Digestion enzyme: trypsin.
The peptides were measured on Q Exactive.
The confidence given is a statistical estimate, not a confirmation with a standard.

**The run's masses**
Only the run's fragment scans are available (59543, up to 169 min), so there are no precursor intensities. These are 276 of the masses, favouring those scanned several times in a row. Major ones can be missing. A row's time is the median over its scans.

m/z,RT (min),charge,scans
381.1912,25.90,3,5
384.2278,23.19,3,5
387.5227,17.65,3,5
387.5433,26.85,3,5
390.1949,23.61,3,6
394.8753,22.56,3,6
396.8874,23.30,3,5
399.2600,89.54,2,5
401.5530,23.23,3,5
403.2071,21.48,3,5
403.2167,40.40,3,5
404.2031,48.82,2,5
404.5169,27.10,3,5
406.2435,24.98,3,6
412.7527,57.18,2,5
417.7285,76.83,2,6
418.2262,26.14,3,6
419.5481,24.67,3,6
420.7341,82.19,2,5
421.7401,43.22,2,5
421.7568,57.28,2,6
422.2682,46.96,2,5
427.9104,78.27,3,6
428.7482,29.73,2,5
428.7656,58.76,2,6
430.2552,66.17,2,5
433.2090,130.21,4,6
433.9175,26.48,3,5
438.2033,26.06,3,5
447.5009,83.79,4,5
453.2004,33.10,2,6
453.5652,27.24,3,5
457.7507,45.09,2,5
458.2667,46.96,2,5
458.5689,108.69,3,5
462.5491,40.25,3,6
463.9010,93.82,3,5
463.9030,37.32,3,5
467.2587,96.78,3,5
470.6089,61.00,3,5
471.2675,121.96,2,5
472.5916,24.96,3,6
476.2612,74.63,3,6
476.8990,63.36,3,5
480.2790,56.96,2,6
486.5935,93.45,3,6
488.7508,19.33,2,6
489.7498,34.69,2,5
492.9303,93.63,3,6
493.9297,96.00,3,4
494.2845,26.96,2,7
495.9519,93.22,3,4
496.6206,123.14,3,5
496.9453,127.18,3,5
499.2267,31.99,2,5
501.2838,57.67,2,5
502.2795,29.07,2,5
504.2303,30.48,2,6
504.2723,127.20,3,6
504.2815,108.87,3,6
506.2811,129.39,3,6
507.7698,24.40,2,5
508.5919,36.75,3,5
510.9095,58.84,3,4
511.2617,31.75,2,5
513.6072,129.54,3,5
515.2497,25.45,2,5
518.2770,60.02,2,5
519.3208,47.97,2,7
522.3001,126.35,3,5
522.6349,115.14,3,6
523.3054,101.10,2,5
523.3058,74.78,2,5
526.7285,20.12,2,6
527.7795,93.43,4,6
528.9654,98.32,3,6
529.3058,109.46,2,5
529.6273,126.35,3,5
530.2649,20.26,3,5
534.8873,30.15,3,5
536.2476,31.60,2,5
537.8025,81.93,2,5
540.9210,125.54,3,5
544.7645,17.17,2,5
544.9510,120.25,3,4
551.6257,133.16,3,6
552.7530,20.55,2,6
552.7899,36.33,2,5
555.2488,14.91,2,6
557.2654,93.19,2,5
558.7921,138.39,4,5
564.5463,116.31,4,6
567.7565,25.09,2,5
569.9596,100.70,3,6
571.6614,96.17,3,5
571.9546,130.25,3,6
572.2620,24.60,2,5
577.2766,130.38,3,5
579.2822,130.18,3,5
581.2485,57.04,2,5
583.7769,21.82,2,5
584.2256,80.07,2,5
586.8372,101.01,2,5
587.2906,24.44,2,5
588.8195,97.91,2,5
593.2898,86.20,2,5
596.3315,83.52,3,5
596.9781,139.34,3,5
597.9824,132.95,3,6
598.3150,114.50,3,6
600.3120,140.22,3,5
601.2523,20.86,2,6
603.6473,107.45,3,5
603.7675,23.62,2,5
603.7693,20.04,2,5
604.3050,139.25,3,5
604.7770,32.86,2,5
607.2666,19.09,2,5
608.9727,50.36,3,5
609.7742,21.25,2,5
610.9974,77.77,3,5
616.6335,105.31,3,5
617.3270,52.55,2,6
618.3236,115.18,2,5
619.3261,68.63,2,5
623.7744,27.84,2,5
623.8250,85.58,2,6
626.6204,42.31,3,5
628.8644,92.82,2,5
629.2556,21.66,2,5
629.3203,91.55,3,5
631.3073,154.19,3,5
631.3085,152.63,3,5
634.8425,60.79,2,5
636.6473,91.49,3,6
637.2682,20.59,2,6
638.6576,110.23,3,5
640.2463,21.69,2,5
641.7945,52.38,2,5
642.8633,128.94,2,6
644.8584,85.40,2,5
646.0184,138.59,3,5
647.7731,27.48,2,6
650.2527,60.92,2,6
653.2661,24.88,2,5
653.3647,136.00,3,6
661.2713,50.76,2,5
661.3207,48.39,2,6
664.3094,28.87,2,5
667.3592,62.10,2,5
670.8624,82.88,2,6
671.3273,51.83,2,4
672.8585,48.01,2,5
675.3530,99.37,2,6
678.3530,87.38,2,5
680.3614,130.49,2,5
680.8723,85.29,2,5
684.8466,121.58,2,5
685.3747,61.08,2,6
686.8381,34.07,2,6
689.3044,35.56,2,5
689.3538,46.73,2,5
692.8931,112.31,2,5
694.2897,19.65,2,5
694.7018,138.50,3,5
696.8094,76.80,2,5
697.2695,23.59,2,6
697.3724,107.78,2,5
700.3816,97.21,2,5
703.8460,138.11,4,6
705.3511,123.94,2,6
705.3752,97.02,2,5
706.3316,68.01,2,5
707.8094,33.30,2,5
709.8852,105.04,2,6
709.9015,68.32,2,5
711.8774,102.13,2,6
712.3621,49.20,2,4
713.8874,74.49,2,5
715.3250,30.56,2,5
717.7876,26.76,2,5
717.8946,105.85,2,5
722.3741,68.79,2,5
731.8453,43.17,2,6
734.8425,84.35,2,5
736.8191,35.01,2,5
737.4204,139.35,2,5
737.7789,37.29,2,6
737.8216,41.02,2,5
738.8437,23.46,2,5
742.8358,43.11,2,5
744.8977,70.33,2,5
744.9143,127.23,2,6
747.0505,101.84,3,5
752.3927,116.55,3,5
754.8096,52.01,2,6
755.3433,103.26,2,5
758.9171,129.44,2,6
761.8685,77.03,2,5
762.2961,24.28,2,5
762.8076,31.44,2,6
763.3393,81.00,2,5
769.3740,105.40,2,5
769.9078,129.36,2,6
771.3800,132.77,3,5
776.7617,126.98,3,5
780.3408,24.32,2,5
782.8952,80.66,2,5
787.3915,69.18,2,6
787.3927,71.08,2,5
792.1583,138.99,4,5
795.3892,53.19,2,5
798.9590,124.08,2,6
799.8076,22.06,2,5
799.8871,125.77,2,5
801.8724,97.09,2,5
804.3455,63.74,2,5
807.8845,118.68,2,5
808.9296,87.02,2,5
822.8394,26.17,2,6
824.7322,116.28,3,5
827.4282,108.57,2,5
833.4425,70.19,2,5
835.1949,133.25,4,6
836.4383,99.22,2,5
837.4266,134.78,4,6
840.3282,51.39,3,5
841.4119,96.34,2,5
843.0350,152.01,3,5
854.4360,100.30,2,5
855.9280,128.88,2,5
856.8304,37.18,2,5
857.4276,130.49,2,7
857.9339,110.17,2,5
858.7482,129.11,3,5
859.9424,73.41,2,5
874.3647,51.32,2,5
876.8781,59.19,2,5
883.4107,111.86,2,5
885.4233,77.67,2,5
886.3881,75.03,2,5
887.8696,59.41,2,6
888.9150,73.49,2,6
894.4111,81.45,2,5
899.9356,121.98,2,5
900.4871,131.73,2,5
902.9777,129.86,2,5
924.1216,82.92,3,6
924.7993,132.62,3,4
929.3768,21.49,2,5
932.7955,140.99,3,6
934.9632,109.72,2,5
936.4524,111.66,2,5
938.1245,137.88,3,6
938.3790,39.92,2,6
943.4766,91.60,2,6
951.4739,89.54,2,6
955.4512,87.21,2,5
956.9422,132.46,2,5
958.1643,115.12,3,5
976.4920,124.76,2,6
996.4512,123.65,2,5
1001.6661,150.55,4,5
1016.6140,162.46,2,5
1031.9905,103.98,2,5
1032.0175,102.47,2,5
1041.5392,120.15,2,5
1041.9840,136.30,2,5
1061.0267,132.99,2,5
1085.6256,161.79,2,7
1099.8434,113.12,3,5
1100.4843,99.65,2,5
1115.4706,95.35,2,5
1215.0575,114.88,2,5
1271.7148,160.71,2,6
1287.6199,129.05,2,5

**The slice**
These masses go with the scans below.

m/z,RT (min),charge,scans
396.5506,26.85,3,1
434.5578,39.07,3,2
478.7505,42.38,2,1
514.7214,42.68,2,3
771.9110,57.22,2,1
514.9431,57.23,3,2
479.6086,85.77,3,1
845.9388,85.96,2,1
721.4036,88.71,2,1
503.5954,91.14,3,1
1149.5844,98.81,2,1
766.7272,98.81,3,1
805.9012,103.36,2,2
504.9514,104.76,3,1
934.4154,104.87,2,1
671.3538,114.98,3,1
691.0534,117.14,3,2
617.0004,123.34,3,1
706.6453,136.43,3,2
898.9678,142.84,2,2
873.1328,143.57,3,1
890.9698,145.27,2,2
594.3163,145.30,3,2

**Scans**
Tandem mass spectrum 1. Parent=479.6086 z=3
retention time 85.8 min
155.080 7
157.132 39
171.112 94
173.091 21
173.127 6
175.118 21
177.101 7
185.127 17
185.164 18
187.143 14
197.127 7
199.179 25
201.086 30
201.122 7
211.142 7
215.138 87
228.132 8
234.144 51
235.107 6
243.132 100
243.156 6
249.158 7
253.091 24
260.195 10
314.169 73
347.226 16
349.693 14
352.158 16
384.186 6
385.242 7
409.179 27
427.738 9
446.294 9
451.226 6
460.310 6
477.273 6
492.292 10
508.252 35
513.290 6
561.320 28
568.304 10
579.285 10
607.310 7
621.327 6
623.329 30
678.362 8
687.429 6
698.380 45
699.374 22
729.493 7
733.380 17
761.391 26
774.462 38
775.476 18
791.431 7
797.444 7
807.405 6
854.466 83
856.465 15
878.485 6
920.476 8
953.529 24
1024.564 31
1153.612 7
Suggested sequence: AVLEAVGVHDVLSK
Posterior probability: 99%
Ions assigned: b2 = 171.112, y4-17(2+) = 215.138, y8 = 854.466, internal LEA = 314.169, y2 = 234.144, y6 = 698.380, y10 = 1024.564, y5 = 561.320, internal GVHD = 409.179, y9 = 953.529, y3 = 347.226, internal VHD = 352.158, y6(2+) = 349.693, y11-18(2+) = 568.304, y8(2+) = 427.738, y4 = 446.294, internal AVG = 228.132, y7 = 797.444, y11 = 1153.612, y9(2+) = 477.273, internal VHDV = 451.226

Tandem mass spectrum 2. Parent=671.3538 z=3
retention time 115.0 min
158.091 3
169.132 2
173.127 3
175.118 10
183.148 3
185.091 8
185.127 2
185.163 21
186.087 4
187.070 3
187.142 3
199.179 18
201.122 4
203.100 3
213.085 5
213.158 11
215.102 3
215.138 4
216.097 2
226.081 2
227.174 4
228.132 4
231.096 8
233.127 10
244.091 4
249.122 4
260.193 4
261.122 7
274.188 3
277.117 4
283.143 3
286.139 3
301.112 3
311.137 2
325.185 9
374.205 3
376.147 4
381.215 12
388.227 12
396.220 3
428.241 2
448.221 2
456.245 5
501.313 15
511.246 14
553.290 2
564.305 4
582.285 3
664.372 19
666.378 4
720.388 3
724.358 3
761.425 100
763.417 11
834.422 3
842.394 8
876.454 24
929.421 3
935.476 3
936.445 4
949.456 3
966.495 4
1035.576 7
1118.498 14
Suggested sequence: not identified

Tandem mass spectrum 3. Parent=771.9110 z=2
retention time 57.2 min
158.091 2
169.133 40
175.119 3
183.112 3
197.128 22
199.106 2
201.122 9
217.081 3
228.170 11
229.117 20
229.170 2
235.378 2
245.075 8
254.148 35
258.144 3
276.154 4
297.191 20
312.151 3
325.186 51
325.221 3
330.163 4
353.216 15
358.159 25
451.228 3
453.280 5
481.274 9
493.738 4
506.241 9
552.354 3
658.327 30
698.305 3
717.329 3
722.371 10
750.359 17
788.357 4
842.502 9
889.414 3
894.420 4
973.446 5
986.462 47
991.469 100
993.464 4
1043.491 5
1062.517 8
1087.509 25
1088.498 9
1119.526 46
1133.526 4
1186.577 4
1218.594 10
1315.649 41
Suggested sequence: VKPVGAPGSPFTEEK
Posterior probability: 99%
Ions assigned: y9 = 991.469, internal PVGA = 325.186, y11 = 1119.526, y13 = 1315.649, internal PV-28 = 169.133, internal PVG = 254.148, y13(2+) = 658.327, internal PV = 197.128, y6 = 750.359, b2 = 228.170, y12 = 1218.594, y14(2+) = 722.371, y4 = 506.241, y10 = 1062.517, y9-18 = 973.446, y2 = 276.154, y8 = 894.420, y2-18 = 258.144, b3 = 325.221, b6 = 552.354

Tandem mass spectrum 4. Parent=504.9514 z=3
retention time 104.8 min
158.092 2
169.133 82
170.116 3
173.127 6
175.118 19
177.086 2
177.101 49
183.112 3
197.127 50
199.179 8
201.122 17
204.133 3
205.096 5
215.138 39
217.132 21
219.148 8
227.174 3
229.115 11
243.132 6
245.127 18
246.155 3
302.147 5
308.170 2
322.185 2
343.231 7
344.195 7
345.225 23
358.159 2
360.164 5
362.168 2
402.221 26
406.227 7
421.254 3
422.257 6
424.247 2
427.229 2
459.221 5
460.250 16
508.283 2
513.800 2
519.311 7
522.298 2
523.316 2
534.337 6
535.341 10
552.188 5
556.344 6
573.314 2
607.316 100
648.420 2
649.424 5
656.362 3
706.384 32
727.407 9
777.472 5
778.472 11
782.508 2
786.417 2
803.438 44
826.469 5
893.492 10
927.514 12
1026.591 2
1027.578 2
Suggested sequence: EIPFVTVAHITTGK
Posterior probability: 90%
Ions assigned: a2 = 215.138, y9 = 927.514, y7 = 727.407, y5 = 519.311, y4 = 406.227, b2 = 243.132, y8 = 826.469, y6 = 656.362, y2 = 204.133, y10 = 1026.591, y10(2+) = 513.800

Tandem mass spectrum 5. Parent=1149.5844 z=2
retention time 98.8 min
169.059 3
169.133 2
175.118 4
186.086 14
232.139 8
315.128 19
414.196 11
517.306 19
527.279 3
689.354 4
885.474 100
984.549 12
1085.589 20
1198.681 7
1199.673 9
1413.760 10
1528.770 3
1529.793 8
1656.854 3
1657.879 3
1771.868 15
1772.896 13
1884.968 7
Suggested sequence: GQEVIDQDNTITVPVGDATLGR
Posterior probability: 99%
Ions assigned: y9 = 885.474, y11 = 1085.589, b3 = 315.128, y5 = 517.306, y17 = 1771.868, b2 = 186.086, y10 = 984.549, b4 = 414.196, y14 = 1413.760, y2 = 232.139, y18 = 1884.968, y12 = 1198.681, y7 = 689.354, y1 = 175.118, y16 = 1656.854, b5 = 527.279, b2-17 = 169.059

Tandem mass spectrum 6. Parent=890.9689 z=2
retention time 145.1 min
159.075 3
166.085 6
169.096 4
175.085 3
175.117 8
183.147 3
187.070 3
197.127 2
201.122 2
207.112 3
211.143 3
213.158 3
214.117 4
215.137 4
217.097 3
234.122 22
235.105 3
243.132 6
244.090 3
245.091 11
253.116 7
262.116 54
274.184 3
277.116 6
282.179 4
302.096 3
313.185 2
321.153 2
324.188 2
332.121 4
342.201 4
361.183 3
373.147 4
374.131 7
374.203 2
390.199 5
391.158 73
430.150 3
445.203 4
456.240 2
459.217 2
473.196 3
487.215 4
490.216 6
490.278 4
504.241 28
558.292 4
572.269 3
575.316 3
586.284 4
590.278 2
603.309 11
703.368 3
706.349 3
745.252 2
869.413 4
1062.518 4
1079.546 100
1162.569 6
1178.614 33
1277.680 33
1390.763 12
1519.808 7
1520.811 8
Suggested sequence: NFEIVVPLYSELMAR
Posterior probability: 99%
Ions assigned: y9 = 1079.546, b3 = 391.158, b2 = 262.116, y10 = 1178.614, y11 = 1277.680, b4 = 504.241, a2 = 234.122, y12 = 1390.763, b5 = 603.309, b2-17 = 245.091, y1 = 175.117, y13+i = 1520.811, y13 = 1519.808, b3-17 = 374.131, internal EI = 243.132, internal FE = 277.116, internal FEI = 390.199, internal EI-28 = 215.137, b4-17 = 487.215, y4 = 490.278, b3-18 = 373.147, b5-17 = 586.284, y7 = 869.413, internal EIV = 342.201, y9-17 = 1062.518, y6 = 706.349, a5 = 575.316, internal PL = 211.143, internal PL-28 = 183.147, internal IV = 213.158, internal PLY = 374.203, internal PLYSE = 590.278, internal VP = 197.127, internal EIV-18 = 324.188

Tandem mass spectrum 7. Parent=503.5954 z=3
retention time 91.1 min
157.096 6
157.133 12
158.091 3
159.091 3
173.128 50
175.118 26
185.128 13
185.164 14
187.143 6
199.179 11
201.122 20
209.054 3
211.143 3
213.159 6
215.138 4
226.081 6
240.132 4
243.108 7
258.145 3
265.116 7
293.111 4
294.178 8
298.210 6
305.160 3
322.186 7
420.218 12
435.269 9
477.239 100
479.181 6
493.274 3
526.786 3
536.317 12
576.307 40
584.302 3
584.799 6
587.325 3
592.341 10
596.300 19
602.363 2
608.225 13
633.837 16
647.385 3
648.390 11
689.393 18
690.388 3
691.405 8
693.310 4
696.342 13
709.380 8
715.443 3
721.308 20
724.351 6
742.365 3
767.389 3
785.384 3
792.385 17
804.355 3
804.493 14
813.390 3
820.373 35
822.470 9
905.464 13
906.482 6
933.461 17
Suggested sequence: NQVDELVLVGGSTR with a sodium ion in place of a proton (+21.982 Da); the site is not settled
Posterior probability: 90%
Ions assigned: y5 = 477.239, y6 = 576.307, b7 = 820.373, y1 = 175.118, b6 = 721.308, y7 = 689.393, b8 = 933.461, a7 = 792.385, y12(2+) = 633.837, internal LV-28 = 185.164, a8 = 905.464, b5 = 608.225, y4 = 420.218, b2 = 243.108, internal E[+21.9819]L = 265.116, b2-17 = 226.081, internal LV = 213.159, internal VG = 157.096, a6 = 693.310, y11(2+) = 584.302, y10(2+) = 526.786, y1-17 = 158.091

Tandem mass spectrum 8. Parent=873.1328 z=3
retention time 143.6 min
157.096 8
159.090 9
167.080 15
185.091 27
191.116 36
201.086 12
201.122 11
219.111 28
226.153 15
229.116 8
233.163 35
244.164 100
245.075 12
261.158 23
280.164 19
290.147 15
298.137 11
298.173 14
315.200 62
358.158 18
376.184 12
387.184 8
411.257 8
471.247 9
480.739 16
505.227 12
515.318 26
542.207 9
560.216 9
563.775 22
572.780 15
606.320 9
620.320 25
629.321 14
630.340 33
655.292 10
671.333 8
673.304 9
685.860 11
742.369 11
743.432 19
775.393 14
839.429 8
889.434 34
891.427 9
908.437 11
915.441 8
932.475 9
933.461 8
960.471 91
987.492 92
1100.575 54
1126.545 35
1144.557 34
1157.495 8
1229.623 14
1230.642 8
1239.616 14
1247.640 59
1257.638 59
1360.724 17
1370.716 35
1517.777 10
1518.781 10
Suggested sequence: AFAE[+14.0157]AE[+14.0157]KNAPSIIFIDEIDSIAPK
Posterior probability: 50%
Runners-up: AFAEAE[+14.0157]K[+14.0157]NAPSIIFIDEIDSIAPK 20%; AFAE[+14.0157]AEK[+14.0157]NAPSIIFIDEIDSIAPK 20%
Positional isomers that this scan does not fully resolve.
Ions assigned under the best match: y2 = 244.164, y9 = 987.492, b9 = 960.471, y3 = 315.200, b12 = 1257.638, y11 = 1247.640, y10 = 1100.575, a2 = 191.116, internal IF-28 = 233.163, b11-18 = 1126.545, b13 = 1370.716, b8 = 889.434, b11 = 1144.557, y6 = 630.340, b2 = 219.111, internal PS = 185.091, y5 = 515.318, b12-18(2+) = 620.320, internal IF = 261.158, b11-18(2+) = 563.775, internal E[+14.0157]AE[+14.0157] = 358.158, y12 = 1360.724, b9(2+) = 480.739, b3 = 290.147, b11(2+) = 572.780, internal PS-18 = 167.080, y2-18 = 226.153, b12(2+) = 629.321, b12-18 = 1239.616, y3-17 = 298.173, y11-18 = 1229.623, b7 = 775.393, internal DE = 245.075, internal FID = 376.184, internal FIDE = 505.227, b13(2+) = 685.860, internal SI = 201.122, b14+i = 1518.781, b14 = 1517.777, a9 = 932.475, internal PS-28 = 157.096, internal ID = 229.116, y4-17 = 411.257, internal DSIA = 387.184

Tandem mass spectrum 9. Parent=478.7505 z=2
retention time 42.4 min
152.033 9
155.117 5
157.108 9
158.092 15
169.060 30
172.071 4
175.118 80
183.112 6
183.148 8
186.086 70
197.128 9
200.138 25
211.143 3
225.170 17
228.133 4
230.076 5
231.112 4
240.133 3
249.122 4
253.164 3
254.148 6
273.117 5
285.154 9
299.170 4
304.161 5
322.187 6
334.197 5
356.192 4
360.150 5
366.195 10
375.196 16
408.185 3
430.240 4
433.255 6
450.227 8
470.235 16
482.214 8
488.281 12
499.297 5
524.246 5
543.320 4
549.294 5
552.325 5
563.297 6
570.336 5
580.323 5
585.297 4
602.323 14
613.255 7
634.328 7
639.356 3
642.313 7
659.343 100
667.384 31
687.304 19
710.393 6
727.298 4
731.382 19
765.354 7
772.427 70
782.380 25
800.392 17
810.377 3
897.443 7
Suggested sequence: RIYFSDR
Posterior probability: 90%
Ions assigned: y1 = 175.118, b6 = 782.380, y5 = 687.304, y6 = 800.392, parent-17(2+) = 470.235, y1-17 = 158.092, y1-18 = 157.108, b6-17 = 765.354, b3 = 433.255, b4-17 = 563.297, y3-17 = 360.150, y4 = 524.246, a4 = 552.325, b4 = 580.323, y2-17 = 273.117, b2-17 = 253.164

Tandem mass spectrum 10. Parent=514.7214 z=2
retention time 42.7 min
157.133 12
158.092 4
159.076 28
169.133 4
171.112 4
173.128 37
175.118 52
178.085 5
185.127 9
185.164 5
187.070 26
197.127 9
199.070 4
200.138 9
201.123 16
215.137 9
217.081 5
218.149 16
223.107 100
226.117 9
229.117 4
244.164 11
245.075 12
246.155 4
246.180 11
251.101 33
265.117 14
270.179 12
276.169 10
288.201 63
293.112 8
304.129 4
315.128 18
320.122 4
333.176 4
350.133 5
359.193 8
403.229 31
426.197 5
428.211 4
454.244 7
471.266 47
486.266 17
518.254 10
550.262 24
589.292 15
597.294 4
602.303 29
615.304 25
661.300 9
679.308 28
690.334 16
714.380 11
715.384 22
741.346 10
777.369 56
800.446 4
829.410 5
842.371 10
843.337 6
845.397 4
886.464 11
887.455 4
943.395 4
Suggested sequence: ADYEM[+15.9949]DIR
Posterior probability: 99%
Ions assigned: y2 = 288.201, y1 = 175.118, y3 = 403.229, y5 = 679.308, a2 = 159.076, b2 = 187.070, y5-64 = 615.304, y4 = 550.262, y4-64 = 486.266, y6 = 842.371, y5-18 = 661.300, b3 = 350.133, y1-17 = 158.092

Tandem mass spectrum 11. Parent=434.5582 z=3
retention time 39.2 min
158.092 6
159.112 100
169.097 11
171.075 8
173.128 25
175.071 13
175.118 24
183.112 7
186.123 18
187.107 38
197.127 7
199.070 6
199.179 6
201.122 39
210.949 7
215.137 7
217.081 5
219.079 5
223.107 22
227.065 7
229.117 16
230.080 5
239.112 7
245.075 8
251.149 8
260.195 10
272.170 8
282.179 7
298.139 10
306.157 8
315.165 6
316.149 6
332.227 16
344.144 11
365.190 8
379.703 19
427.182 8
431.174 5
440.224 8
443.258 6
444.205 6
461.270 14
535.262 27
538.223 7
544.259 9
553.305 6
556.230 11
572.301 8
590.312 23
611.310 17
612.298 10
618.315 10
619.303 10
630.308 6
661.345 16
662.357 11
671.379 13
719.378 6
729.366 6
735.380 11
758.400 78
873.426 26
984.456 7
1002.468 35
Suggested sequence: no confident match

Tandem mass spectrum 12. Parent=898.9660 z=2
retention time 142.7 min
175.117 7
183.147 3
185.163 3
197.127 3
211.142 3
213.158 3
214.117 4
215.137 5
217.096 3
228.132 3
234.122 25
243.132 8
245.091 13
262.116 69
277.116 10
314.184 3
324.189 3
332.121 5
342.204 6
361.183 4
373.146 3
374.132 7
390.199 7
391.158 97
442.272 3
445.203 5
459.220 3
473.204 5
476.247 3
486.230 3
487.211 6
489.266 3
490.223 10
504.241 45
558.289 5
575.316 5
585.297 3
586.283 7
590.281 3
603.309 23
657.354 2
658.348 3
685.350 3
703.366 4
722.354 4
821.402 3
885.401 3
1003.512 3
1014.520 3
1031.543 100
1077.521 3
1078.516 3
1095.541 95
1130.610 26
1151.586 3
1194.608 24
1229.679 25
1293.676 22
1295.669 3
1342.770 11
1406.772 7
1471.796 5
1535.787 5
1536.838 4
Relative to scan 6, this peptide measures about 15.99 Da heavier. Shared peaks include scan 6's b2, b3, b4, b5 and y1. Moved by the same mass: that scan's y7 to 885.401, y9 to 1095.541, y10 to 1194.608, y11 to 1293.676, y13 to 1535.787.
Suggested sequence: NFEIVVPLYSELM[+15.9949]AR
Posterior probability: 99%
Ions assigned: y9-64 = 1031.543, b3 = 391.158, y9 = 1095.541, b2 = 262.116, b4 = 504.241, y10-64 = 1130.610, y11-64 = 1229.679, a2 = 234.122, y10 = 1194.608, b5 = 603.309, y11 = 1293.676, b2-17 = 245.091, y12-64 = 1342.770, internal FE = 277.116, internal EI = 243.132, internal FEI = 390.199, y1 = 175.117, b5-17 = 586.283, b3-17 = 374.132, b4-17 = 487.211, y13-64 = 1471.796, internal EI-28 = 215.137, y13 = 1535.787, a5 = 575.316, b3-18 = 373.146, y4-64 = 442.272, internal PL-28 = 183.147, y7 = 885.401, y9-17 = 1078.516, internal VP = 197.127, y6-64 = 658.348, b4-18 = 486.230, a4 = 476.247, internal FEIV = 489.266, internal IV = 213.158, internal PLYSE = 590.281, internal PL = 211.142, y9-18 = 1077.521, b5-18 = 585.297, b6-17 = 685.350, internal IV-28 = 185.163

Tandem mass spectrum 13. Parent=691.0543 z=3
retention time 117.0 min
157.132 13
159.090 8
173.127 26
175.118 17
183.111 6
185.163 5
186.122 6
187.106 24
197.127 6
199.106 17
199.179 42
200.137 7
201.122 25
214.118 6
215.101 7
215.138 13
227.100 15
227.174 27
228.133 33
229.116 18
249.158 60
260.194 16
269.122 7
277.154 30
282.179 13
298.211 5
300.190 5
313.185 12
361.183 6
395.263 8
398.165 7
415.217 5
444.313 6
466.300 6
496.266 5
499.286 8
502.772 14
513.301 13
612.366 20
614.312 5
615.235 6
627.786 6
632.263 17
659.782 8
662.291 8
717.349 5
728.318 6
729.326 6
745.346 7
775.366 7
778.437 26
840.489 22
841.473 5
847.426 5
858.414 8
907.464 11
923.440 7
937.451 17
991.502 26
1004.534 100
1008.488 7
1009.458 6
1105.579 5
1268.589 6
Suggested sequence: IIAQSVLDVQPEGNYAIIK
Posterior probability: 99%
Ions assigned: y9 = 1004.534, a2 = 199.179, b2 = 227.174, y7 = 778.437, b8 = 840.489, b6 = 612.366, internal PEGNYA = 632.263, y2 = 260.194, y9(2+) = 502.772, b5 = 513.301, internal SVL-18 = 282.179, internal IAQ = 313.185, internal PEGN = 398.165, y4 = 444.313, internal SVLD = 415.217, b5-17 = 496.266, b3 = 298.211, internal SVL = 300.190

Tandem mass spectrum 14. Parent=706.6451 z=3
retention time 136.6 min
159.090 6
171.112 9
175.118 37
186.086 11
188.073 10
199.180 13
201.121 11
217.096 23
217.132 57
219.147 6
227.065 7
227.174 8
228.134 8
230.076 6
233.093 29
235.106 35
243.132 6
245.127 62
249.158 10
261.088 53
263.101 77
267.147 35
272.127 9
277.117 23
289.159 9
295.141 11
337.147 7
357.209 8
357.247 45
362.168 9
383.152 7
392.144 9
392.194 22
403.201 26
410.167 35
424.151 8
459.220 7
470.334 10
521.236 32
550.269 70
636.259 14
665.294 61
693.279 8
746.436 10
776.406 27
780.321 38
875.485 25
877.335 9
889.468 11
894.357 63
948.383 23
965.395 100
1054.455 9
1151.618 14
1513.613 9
Suggested sequence: unassigned

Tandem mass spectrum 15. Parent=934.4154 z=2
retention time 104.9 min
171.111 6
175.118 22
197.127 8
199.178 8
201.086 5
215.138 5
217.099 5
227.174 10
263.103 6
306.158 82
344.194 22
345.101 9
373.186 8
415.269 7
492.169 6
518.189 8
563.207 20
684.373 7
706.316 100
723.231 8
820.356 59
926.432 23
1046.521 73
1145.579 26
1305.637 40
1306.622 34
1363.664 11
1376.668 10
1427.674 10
Suggested sequence: FDDNAC[+57.0215]VLLNPTSDMR
Posterior probability: 99%
Ions assigned: y6 = 706.316, y2 = 306.158, y9 = 1046.521, y7 = 820.356, y11 = 1305.637, y10 = 1145.579, y1 = 175.118, b5 = 563.207, internal LL = 227.174, y12 = 1376.668, internal DDN = 345.101, internal C[+57.0215]VL = 373.186, b6 = 723.231, internal LL-28 = 199.178, b4 = 492.169, b2 = 263.103

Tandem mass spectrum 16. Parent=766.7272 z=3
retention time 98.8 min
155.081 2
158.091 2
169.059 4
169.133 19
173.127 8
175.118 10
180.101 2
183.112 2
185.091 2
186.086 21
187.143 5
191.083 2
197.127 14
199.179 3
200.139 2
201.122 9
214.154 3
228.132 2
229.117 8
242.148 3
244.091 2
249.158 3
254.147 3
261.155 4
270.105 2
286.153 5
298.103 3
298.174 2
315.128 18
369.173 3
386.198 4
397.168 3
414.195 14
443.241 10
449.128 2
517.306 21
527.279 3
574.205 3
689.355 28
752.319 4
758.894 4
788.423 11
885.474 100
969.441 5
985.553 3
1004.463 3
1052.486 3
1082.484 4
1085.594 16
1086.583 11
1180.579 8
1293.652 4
The same neutral mass as scan 5, at another charge and at about the same time. Shared peaks include that scan's b3, b4, b5, y1, y5, y7, y9 and y11.
Suggested sequence: GQEVIDQDNTITVPVGDATLGR
Posterior probability: 90%
Ions assigned: y9 = 885.474, y7 = 689.355, y5 = 517.306, b2 = 186.086, internal VP-28 = 169.133, b3 = 315.128, y11 = 1085.594, internal VP = 197.127, b4 = 414.195, y8 = 788.423, y1 = 175.118, y9(2+) = 443.241, internal TV = 201.122, internal EV = 229.117, internal TV-28 = 173.127, y8-17(2+) = 386.198, b2-17 = 169.059, internal PVG = 254.147, b5 = 527.279, b4-17 = 397.168, b3-17 = 298.103, internal PVGD = 369.173, internal DQ = 244.091, internal TVP = 298.174, internal TV-18 = 183.112, a2 = 158.091

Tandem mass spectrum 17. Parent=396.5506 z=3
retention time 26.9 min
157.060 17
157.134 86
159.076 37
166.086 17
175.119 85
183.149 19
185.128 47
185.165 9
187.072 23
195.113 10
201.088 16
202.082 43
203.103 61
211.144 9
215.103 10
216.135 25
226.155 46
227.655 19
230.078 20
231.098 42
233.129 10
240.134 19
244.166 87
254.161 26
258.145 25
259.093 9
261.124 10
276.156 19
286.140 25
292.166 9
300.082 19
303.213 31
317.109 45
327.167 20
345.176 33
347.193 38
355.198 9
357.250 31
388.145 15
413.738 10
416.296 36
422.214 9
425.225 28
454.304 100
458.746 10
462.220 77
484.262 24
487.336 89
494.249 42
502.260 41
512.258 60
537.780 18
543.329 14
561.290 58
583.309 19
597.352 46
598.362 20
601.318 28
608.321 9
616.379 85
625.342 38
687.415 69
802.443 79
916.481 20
Suggested sequence: LASNDAEAIKR
Posterior probability: 99%
Ions assigned: y4 = 487.336, a3 = 244.166, a2 = 157.134, y1 = 175.119, y5 = 616.379, y7 = 802.443, y6 = 687.415, b2 = 185.128, internal SND = 317.109, y9(2+) = 502.260, y3 = 416.296, y2 = 303.213, y8 = 916.481, y5-18 = 598.362, y10(2+) = 537.780, internal ASND = 388.145, y8(2+) = 458.746

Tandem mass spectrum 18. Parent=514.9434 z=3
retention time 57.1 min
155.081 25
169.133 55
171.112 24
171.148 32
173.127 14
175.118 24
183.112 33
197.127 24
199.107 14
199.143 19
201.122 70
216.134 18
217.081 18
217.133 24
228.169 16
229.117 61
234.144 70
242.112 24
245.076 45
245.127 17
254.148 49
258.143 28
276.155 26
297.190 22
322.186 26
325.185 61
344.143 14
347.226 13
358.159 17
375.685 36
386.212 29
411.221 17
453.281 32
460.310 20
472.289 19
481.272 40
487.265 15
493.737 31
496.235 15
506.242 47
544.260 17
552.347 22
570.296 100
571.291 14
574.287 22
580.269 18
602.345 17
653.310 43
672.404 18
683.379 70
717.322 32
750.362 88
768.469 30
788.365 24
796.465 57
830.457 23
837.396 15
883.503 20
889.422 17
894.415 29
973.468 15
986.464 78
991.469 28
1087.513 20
Same neutral mass as scan 3, at another charge and at about the same time. Shared peaks include scan 3's b2, b6, y2, y4, y6, y8 and y9.
Suggested sequence: VKPVGAPGSPFTEEK
Posterior probability: 99%
Ions assigned: y6 = 750.362, internal PVGA = 325.185, internal PVG = 254.148, y4 = 506.242, y5 = 653.310, y6(2+) = 375.685, y8 = 894.415, y9 = 991.469, y2-18 = 258.143, y2 = 276.155, internal PGS = 242.112, b6 = 552.347, b2 = 228.169, y9(2+) = 496.235, y7 = 837.396

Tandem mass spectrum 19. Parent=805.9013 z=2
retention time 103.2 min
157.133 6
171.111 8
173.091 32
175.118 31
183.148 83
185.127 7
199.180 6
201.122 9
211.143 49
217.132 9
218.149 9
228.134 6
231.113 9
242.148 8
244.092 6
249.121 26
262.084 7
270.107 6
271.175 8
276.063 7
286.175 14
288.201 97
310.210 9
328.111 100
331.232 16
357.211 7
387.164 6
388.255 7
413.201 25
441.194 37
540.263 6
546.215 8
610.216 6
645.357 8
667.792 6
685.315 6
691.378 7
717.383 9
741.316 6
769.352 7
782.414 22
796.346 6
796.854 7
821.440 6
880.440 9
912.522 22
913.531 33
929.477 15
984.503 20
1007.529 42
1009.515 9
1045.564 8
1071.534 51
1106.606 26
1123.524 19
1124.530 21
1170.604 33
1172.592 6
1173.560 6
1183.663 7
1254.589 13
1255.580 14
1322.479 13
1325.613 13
Suggested sequence: TALAMDQYSNDLLR
Posterior probability: 90%
Ions assigned: y2 = 288.201, b2 = 173.091, y1 = 175.118, y9+i = 1124.530, y9 = 1123.524, b3 = 286.175, y11 = 1325.613, y10 = 1254.589, y7 = 880.440, y6 = 717.383, y2-17 = 271.175, b4 = 357.211

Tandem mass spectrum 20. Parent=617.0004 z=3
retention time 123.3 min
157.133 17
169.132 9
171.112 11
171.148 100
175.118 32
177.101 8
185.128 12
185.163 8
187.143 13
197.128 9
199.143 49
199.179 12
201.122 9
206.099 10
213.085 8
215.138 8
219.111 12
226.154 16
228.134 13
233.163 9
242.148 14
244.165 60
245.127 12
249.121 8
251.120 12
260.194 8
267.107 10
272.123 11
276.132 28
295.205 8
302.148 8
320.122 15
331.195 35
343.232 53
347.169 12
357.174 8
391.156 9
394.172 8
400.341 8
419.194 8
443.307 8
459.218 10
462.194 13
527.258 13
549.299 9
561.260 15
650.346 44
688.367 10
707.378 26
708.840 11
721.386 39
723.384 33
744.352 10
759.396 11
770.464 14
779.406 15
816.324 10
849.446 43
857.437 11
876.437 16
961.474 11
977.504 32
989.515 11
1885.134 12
Suggested sequence: VVVDGFAALQQATFASPK
Posterior probability: 99%
Ions assigned: a2 = 171.148, y2 = 244.165, b2 = 199.143, y6 = 650.346, y8 = 849.446, y7 = 721.386, y3 = 331.195, y9 = 977.504, internal GFA = 276.132, y2-18 = 226.154, internal DGF = 320.122, internal GFAA = 347.169, internal VDG = 272.123, b8 = 759.396, b7 = 688.367, internal DGFA = 391.156, y5 = 549.299

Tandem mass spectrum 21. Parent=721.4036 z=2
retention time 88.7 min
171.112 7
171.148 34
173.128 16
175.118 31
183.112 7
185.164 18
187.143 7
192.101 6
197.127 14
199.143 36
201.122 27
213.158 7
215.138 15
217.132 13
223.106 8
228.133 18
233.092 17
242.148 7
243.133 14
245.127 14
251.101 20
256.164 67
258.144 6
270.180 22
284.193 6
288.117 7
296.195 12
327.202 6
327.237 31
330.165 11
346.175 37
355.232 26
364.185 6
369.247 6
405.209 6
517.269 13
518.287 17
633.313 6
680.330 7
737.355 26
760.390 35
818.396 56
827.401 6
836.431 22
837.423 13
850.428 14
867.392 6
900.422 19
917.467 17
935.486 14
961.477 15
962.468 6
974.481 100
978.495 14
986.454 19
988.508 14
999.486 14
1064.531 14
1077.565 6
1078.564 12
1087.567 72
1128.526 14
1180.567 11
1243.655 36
Suggested sequence: VVGVIGVGQDITER
Posterior probability: 99%
Ions assigned: y9 = 974.481, y10 = 1087.567, b3 = 256.164, y7 = 818.396, b2 = 199.143, y12 = 1243.655, a2 = 171.148, a4 = 327.237, y1 = 175.118, b4 = 355.232, internal GVI = 270.180, internal VI-28 = 185.164, y4 = 518.287, y8 = 917.467, internal IT = 215.138, internal IT-18 = 197.127, internal DIT = 330.165, internal IG = 171.112, internal IT-28 = 187.143, internal VI = 213.158, y3 = 405.209, internal GVIG = 327.202, internal VGVI = 369.247, y5 = 633.313

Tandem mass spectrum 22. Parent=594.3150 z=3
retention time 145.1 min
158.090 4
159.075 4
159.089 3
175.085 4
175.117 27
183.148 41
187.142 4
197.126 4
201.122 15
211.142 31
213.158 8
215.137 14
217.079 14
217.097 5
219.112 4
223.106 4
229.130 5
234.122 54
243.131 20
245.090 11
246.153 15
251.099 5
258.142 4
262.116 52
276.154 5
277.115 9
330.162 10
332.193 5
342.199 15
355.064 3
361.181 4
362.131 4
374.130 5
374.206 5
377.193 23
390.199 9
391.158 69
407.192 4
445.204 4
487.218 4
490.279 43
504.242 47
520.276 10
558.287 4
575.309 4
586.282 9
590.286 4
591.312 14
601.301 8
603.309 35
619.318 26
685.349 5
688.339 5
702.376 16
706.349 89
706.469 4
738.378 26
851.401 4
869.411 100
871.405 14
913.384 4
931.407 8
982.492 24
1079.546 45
Same neutral mass as scan 6, in a different charge state and at about the same time. Recurring here: that scan's b3, b4, b5, y1, y4, y6, y7 and y9.
Suggested sequence: NFEIVVPLYSELMAR
Posterior probability: 99%
Ions assigned: y7 = 869.411, y6 = 706.349, b3 = 391.158, a2 = 234.122, b2 = 262.116, b4 = 504.242, y9 = 1079.546, y4 = 490.279, internal PL-28 = 183.148, b5 = 603.309, internal PL = 211.142, y1 = 175.117, y5 = 619.318, y8 = 982.492, y3 = 377.193, internal EI = 243.131, b6 = 702.376, y2 = 246.153, internal EIV = 342.199, internal EI-28 = 215.137, internal SE = 217.079, b2-17 = 245.090, internal SEL = 330.162, b5-17 = 586.282, internal FE = 277.115, internal FEI = 390.199, internal IV = 213.158, y2-17 = 229.130, internal PLY = 374.206, internal YS = 251.099, b3-17 = 374.130, b6-17 = 685.349, y6-18 = 688.339, y1-17 = 158.090, internal ELMA = 445.204, internal VP = 197.126, internal YS-28 = 223.106, b4-17 = 487.218, a5 = 575.309, y7-18 = 851.401

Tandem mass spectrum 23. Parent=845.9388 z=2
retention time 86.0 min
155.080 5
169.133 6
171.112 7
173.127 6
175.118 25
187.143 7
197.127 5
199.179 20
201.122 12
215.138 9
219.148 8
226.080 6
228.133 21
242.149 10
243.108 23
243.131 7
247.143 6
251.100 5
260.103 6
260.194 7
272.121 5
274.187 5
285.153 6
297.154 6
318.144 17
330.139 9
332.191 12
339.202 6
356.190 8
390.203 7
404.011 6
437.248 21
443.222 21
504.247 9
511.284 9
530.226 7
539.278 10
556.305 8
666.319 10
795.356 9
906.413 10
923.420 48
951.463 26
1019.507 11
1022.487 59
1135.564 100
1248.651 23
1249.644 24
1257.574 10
Suggested sequence: LSNQILVQENDYVR
Posterior probability: 99%
Ions assigned: y9 = 1135.564, y8 = 1022.487, y7 = 923.420, y1 = 175.118, y10+i = 1249.644, internal NQ = 243.108, y10 = 1248.651, internal VQ = 228.133, y3 = 437.248, b4 = 443.222, b2 = 201.122, internal QI = 242.149, b5-17 = 539.278, y5 = 666.319, y6 = 795.356, internal SNQ = 330.139, b5 = 556.305, internal NQI = 356.190, a2 = 173.127, b3-18 = 297.154, y2 = 274.187

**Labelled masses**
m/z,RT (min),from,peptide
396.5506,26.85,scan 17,LASNDAEAIKR
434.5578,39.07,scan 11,unlabelled
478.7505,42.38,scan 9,RIYFSDR
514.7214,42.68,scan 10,ADYEM[+15.9949]DIR
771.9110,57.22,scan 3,VKPVGAPGSPFTEEK
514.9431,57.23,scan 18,VKPVGAPGSPFTEEK
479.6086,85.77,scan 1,AVLEAVGVHDVLSK
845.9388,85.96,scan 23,LSNQILVQENDYVR
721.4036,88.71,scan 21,VVGVIGVGQDITER
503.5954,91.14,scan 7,NQVDELVLVGGSTR with a sodium ion in place of a proton (+21.982 Da); the site is not settled
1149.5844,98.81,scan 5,GQEVIDQDNTITVPVGDATLGR
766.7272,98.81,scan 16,GQEVIDQDNTITVPVGDATLGR
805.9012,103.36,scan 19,TALAMDQYSNDLLR
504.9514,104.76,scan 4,EIPFVTVAHITTGK
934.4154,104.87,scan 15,FDDNAC[+57.0215]VLLNPTSDMR
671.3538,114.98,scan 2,unlabelled
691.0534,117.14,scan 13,IIAQSVLDVQPEGNYAIIK
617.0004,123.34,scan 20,VVVDGFAALQQATFASPK
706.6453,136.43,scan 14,unlabelled
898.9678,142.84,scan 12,NFEIVVPLYSELM[+15.9949]AR
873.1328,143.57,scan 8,AFAE[+14.0157]AE[+14.0157]KNAPSIIFIDEIDSIAPK (site uncertain)
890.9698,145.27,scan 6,NFEIVVPLYSELMAR
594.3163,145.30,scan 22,NFEIVVPLYSELMAR